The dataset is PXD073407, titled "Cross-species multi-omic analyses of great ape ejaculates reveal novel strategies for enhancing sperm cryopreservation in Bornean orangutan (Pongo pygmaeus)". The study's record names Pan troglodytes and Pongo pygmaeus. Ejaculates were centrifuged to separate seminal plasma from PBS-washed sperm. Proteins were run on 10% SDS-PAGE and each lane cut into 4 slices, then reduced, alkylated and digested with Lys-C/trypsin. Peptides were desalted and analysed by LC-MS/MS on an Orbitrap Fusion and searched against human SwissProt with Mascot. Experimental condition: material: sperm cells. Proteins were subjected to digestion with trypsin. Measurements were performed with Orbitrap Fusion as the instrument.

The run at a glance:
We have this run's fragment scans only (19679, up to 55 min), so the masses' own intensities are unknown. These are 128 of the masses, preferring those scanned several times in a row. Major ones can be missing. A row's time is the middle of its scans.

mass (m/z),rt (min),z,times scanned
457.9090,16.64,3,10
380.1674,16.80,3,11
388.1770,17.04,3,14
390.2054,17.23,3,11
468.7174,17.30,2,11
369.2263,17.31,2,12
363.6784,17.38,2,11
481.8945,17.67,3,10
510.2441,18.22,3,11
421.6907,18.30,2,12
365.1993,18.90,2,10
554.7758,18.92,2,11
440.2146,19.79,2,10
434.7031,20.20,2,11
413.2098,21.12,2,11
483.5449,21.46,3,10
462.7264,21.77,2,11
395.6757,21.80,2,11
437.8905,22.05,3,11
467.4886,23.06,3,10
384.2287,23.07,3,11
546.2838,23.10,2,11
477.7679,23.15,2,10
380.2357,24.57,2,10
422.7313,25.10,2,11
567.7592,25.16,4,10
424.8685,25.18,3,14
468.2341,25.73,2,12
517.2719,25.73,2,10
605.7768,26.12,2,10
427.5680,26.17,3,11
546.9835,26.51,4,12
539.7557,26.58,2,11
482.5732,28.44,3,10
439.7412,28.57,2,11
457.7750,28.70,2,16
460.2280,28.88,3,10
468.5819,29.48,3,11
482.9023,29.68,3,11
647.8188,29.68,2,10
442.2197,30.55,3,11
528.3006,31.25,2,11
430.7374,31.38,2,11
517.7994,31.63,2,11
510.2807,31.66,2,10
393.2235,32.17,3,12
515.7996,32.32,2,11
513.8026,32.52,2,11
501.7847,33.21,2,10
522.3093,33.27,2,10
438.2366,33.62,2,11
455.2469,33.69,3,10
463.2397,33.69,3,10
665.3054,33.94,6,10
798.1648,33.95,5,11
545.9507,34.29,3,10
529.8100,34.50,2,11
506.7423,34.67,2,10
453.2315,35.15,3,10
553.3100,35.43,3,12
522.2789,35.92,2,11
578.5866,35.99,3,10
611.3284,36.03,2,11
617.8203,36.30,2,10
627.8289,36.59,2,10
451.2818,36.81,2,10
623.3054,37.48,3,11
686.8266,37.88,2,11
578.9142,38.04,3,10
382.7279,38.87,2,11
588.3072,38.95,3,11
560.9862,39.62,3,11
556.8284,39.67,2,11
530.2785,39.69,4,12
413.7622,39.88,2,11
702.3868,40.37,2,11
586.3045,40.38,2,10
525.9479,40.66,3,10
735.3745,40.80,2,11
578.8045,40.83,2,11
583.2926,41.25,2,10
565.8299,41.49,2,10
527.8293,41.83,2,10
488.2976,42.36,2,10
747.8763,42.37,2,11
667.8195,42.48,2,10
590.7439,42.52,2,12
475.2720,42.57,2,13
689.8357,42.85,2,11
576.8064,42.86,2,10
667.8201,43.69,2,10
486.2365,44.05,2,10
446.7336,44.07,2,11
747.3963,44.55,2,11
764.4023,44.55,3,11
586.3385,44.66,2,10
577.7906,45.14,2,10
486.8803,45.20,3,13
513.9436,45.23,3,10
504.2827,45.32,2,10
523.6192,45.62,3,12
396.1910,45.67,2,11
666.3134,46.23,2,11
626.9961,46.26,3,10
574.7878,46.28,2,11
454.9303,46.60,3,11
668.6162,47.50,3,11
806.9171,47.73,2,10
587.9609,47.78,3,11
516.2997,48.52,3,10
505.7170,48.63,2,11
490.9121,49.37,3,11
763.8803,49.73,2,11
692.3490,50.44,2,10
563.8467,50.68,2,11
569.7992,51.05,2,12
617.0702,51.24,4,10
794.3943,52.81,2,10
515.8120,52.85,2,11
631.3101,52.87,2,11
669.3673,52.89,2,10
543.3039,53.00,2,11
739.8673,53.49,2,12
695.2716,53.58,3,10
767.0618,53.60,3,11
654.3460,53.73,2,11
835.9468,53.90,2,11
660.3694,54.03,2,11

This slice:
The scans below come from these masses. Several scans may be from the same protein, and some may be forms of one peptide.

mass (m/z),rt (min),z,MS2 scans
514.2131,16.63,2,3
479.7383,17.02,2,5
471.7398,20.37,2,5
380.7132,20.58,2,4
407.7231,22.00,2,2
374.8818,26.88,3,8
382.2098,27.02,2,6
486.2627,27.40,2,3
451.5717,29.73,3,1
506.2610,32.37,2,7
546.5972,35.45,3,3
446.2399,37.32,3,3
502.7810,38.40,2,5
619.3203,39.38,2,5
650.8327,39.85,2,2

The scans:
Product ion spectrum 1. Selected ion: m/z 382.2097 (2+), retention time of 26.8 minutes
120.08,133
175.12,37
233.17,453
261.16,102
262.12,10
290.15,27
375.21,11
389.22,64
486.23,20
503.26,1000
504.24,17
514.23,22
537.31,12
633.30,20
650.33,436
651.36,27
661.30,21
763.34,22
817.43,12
Leading candidate: FLGGVDR
Probability: 0.70
Could also be: LFGGVDR (0.20)
The order of two neighbouring residues is in doubt.
Fragment matches, assuming the first: 120.08 (immonium F); 175.12 (y1); 233.17 (a2); 261.16 (b2); 290.15 (y2); 375.21 (b4); 389.22 (y3); 486.23 (y5-17); 503.26 (y5)

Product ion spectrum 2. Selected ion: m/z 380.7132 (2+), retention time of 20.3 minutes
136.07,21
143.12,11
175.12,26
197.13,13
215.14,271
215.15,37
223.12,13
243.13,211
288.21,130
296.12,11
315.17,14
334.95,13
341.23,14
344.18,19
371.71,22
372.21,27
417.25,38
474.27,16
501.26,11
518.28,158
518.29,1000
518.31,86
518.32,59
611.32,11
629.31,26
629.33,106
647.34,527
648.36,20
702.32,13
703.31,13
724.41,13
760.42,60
Leading candidate: unknown

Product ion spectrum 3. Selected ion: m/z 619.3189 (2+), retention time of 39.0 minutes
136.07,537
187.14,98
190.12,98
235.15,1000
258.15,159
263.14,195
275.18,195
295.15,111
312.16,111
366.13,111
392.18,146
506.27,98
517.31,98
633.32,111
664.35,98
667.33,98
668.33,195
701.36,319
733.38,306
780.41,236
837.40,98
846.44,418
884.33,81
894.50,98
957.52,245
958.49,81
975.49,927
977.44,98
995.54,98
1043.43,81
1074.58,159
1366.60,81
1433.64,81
Leading candidate: YVELTDLEQK
Probability: 0.99
Fragment matches: 136.07 (immonium Y); 235.15 (a2); 263.14 (b2); 392.18 (b3); 517.31 (y4); 733.38 (y6); 846.44 (y7); 958.49 (y8-17); 975.49 (y8); 1074.58 (y9)

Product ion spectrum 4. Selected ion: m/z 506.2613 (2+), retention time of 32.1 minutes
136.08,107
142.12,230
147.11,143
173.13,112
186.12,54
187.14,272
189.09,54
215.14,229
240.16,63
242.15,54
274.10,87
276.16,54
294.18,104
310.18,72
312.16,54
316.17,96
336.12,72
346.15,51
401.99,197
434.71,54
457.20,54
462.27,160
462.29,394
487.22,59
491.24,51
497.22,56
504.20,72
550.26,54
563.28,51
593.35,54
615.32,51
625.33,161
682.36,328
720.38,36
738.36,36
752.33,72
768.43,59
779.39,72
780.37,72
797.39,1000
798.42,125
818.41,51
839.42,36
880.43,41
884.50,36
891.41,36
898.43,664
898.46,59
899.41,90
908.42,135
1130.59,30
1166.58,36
Leading candidate: LTDGYPAFK
Probability: 0.99
Fragment matches: 136.08 (immonium Y); 187.14 (a2); 215.14 (b2); 294.18 (y2); 312.16 (b3-18); 316.17 (internal-PAF); 462.27 (y4); 550.26 (b5); 625.33 (y5); 682.36 (y6); 780.37 (y7-17); 797.39 (y7); 880.43 (y8-18); 898.43 (y8)

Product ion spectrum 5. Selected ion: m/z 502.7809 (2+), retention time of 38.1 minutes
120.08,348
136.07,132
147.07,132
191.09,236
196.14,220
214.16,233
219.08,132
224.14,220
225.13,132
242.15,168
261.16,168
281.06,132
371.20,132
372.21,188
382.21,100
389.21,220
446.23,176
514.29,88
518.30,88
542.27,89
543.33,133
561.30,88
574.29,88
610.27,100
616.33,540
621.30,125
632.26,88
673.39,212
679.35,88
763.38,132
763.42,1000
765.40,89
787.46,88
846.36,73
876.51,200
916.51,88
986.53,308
Leading candidate: QLFLGGVDR
Probability: 0.98
Fragment matches: 120.08 (immonium F); 214.16 (a2); 224.14 (b2-18); 242.15 (b2); 371.20 (b3-18); 382.21 (y7^2); 389.21 (b3); 446.23 (y4); 616.33 (b6); 763.42 (y7); 876.51 (y8)

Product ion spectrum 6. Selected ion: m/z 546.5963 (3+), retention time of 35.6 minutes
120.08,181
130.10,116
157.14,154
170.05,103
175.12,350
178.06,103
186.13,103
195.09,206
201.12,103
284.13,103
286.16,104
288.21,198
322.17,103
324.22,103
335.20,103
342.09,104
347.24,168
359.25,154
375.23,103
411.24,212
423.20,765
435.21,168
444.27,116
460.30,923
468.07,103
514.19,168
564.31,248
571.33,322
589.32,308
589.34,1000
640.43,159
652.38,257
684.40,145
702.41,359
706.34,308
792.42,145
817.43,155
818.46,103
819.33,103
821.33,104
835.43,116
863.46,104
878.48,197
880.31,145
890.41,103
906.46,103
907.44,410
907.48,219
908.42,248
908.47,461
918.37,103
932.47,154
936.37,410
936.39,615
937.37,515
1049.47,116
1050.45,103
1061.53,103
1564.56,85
Leading candidate: GHVEPGEDDLETALR
Probability: 0.99
Fragment matches: 175.12 (y1); 195.09 (b2); 286.16 (y5-18^2); 288.21 (y2); 359.25 (y3); 423.20 (b4); 460.30 (y4); 571.33 (y5-18); 589.34 (y5); 684.40 (y6-18); 702.41 (y6); 817.43 (y7); 821.33 (b8); 918.37 (b9-18); 932.47 (y8); 936.37 (b9); 1049.47 (b10); 1061.53 (y9)

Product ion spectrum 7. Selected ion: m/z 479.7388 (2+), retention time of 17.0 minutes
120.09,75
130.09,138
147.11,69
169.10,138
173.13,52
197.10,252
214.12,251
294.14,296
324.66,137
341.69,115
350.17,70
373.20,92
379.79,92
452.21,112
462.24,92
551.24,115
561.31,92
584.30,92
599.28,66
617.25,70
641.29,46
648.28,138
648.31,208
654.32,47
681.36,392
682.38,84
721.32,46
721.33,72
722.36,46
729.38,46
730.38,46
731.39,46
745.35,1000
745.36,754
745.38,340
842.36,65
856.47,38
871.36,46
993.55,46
Leading candidate: VNPPAADM[Oxidation]K
Probability: 0.98
Fragment matches: 130.09 (y1-17); 147.11 (y1); 197.10 (b2-17); 214.12 (b2); 294.14 (y2); 324.66 (y6^2); 452.21 (internal-PPAAD); 462.24 (b5-17); 551.24 (y5); 648.31 (y6); 681.36 (y7-64); 745.35 (y7); 842.36 (y8-17)

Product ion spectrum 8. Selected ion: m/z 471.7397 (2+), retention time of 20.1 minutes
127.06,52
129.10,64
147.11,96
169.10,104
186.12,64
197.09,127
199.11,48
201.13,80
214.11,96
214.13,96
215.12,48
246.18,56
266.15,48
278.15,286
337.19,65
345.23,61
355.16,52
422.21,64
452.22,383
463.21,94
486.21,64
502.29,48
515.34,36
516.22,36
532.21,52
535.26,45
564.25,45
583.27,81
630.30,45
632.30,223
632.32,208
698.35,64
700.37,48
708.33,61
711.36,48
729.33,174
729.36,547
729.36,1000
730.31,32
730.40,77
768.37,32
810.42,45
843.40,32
Against scan 7, this peptide measures about 16.00 Da lighter. Recurring here: that scan's y1. Shifted by that mass: scan 7's y2 to 278.15, y5 to 535.26, y6 to 632.30, y7 to 729.36.
Leading candidate: VNPPAADMK
Probability: 0.99
Fragment matches: 147.11 (y1); 186.12 (a2); 197.09 (b2-17); 278.15 (y2); 337.19 (internal-PPAA); 355.16 (internal-PAAD); 422.21 (y8^2); 452.22 (internal-PPAAD); 535.26 (y5); 632.30 (y6); 711.36 (y7-18); 729.36 (y7); 843.40 (y8)

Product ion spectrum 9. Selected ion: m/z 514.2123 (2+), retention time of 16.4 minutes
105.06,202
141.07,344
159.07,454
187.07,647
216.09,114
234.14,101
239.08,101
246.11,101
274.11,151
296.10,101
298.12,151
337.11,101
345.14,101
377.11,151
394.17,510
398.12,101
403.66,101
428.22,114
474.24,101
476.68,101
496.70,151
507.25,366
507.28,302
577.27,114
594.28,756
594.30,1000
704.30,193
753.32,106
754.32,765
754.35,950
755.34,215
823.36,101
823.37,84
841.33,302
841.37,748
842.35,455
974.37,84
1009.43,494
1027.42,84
Leading candidate: GESC[Carbamidomethyl]SLC[Carbamidomethyl]SK
Probability: 0.99
Fragment matches: 159.07 (a2); 187.07 (b2); 246.11 (a3); 274.11 (b3); 394.17 (y3); 507.25 (y4); 577.27 (y5-17); 594.30 (y5); 754.32 (y6); 823.36 (y7-18); 841.37 (y7); 1027.42 (p)

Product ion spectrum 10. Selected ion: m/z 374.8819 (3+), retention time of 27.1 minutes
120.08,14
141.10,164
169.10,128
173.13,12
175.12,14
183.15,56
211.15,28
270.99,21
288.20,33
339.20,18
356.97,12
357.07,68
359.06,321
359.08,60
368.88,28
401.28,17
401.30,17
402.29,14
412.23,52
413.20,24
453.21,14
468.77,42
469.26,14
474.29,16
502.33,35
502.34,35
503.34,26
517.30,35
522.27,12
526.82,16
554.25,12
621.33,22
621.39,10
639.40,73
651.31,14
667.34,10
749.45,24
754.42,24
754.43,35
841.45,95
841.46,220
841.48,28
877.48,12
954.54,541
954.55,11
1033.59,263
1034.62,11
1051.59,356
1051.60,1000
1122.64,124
Leading candidate: APISDHTLLR
Probability: 0.99
Fragment matches: 141.10 (a2); 169.10 (b2); 175.12 (y1); 183.15 (internal-PI-28); 211.15 (internal-PI); 288.20 (y2); 368.88 (p-18^3); 401.28 (y3); 412.23 (y7-18^2); 413.20 (internal-PISD); 453.21 (internal-ISDH); 468.77 (y8-18^2); 469.26 (y8-17^2); 517.30 (y9-18^2); 621.39 (y5-18); 639.40 (y5); 651.31 (internal-PISDHT); 754.42 (y6); 841.45 (y7); 954.54 (y8); 1033.59 (y9-18); 1051.59 (y9)

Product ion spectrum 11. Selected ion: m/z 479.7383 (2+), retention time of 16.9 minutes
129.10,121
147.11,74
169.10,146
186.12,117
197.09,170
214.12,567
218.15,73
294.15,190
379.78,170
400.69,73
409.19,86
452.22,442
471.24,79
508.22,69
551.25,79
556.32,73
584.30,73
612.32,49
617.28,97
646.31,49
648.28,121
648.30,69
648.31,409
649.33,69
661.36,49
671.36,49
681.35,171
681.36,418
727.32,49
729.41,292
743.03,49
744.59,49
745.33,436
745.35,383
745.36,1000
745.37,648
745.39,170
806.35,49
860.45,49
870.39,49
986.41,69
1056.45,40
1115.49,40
The same precursor as scan 7 and at about the same time. Shared peaks include scan 7's b2, y1, y2, y5, y6 and y7.
Leading candidate: VNPPAADM[Oxidation]K
Probability: 0.99
Fragment matches: 129.10 (y1-18); 147.11 (y1); 186.12 (a2); 197.09 (b2-17); 214.12 (b2); 294.15 (y2); 452.22 (internal-PPAAD); 551.25 (y5); 584.30 (y6-64); 648.30 (y6); 681.36 (y7-64); 745.36 (y7)

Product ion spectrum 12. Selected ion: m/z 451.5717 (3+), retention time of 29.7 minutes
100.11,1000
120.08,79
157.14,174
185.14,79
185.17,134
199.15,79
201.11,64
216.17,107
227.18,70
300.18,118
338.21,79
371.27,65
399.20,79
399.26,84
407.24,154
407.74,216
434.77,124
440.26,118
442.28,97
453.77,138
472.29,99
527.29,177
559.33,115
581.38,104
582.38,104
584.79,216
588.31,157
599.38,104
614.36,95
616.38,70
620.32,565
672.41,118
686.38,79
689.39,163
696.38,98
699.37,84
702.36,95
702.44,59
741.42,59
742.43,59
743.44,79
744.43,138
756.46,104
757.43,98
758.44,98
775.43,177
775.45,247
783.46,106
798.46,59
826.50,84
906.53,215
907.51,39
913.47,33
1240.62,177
Leading candidate: IADM[Oxidation]PLHSPLSR
Probability: 0.99
Fragment matches: 157.14 (a2); 453.77 (y8^2); 472.29 (y4); 527.29 (y9^2); 559.33 (y5); 584.79 (y10^2); 620.32 (y11^2); 696.38 (y6); 906.53 (y8)

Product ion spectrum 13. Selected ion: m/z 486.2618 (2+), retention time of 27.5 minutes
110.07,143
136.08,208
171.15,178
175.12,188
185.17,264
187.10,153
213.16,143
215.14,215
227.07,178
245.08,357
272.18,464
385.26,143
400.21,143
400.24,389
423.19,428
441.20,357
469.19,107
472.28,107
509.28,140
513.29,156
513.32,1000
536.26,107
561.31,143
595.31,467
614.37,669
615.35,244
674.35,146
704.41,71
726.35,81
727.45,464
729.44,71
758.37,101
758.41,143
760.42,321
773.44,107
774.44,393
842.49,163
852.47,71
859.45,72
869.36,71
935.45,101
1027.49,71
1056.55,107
Leading candidate: EVETQLPR
Probability: 0.99
Fragment matches: 175.12 (y1); 272.18 (y2); 385.26 (y3); 441.20 (b4-18); 513.32 (y4); 614.37 (y5); 842.49 (y7)

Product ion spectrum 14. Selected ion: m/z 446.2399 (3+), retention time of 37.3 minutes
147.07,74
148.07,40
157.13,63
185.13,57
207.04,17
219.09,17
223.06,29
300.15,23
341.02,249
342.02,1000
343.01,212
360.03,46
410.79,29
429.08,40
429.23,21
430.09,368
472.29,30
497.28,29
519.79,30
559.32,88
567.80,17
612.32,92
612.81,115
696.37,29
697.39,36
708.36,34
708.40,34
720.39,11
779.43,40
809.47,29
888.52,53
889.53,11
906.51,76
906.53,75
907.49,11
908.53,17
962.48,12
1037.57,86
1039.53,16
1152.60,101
Compared with scan 12, the neutral mass is about 16.00 Da lighter. Shared peaks include that scan's y4, y5, y6 and y8. Moved by the same mass, divided by the ion's charge: scan 12's y11^2 to 612.32.
Leading candidate: IADMPLHSPLSR
Probability: 0.99
Fragment matches: 157.13 (a2); 185.13 (b2); 300.15 (b3); 472.29 (y4); 559.32 (y5); 567.80 (y10-18^2); 612.32 (y11^2); 696.37 (y6); 809.47 (y7); 888.52 (y8-18); 906.51 (y8); 962.48 (b9); 1037.57 (y9); 1152.60 (y10)

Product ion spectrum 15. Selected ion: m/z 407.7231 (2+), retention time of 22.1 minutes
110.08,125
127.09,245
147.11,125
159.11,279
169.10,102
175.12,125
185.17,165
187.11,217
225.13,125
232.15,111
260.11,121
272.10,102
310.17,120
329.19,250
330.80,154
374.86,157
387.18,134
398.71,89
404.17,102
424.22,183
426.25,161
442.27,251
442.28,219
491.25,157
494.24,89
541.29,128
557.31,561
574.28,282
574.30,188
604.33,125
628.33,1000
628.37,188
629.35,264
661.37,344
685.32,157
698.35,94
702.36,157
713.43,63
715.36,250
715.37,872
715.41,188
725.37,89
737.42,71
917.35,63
Leading candidate: VSADLPGR
Probability: 0.90
Fragment matches: 159.11 (a2); 169.10 (b2-18); 175.12 (y1); 187.11 (b2); 329.19 (y3); 387.18 (internal-SADL); 442.27 (y4); 557.31 (y5); 628.33 (y6); 698.35 (y7-17); 715.37 (y7)

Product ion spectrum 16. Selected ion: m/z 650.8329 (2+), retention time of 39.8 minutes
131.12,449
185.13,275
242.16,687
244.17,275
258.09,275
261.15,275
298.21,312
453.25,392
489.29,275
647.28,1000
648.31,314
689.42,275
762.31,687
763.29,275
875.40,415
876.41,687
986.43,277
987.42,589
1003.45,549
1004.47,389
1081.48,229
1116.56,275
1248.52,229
Leading candidate: ALLQLDPC[Carbamidomethyl]ENK
Probability: 0.99
Fragment matches: 261.15 (y2); 298.21 (b3); 647.28 (y5); 762.31 (y6); 875.40 (y7); 986.43 (y8-17); 1003.45 (y8); 1116.56 (y9)

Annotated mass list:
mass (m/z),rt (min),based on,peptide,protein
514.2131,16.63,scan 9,GESC[Carbamidomethyl]SLC[Carbamidomethyl]SK,GLIPR1L1
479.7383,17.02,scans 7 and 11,VNPPAADM[Oxidation]K,GLIPR1L1
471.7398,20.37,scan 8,VNPPAADMK,GLIPR1L1
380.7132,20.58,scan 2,no label,-
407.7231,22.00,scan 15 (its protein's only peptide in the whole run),VSADLPGR,PIERCE1 (rests on one peptide)
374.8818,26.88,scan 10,APISDHTLLR,TMEM89
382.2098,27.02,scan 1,FLGGVDR (uncertain),"SLC25A4, if the peptide is right"
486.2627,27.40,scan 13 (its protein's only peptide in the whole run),EVETQLPR,NOP9 (rests on one peptide)
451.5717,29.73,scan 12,IADM[Oxidation]PLHSPLSR,SPMIP10
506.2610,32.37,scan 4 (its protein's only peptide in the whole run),LTDGYPAFK,SPMIP9 (rests on one peptide)
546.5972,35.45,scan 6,GHVEPGEDDLETALR,NUDT2
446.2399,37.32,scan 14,IADMPLHSPLSR,SPMIP10
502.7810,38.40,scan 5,QLFLGGVDR,SLC25A4
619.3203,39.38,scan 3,YVELTDLEQK,ROPN1L
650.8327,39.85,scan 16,ALLQLDPC[Carbamidomethyl]ENK,ROPN1L

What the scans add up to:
- Scans 3 and 16: 2 peptides of Ropporin-1-like protein (ROPN1L, A0A6D2X0U3, Pan troglodytes). These scans cover residues 91-100 and 113-123 of its 230 residues.
- Scans 7, 8, 9 and 11: 2 peptides of GLIPR1L1 isoform 4 (GLIPR1L1, A0A6D2WJT7, Pan troglodytes). These scans cover residues 48-56 and 186-194 of its 242 residues.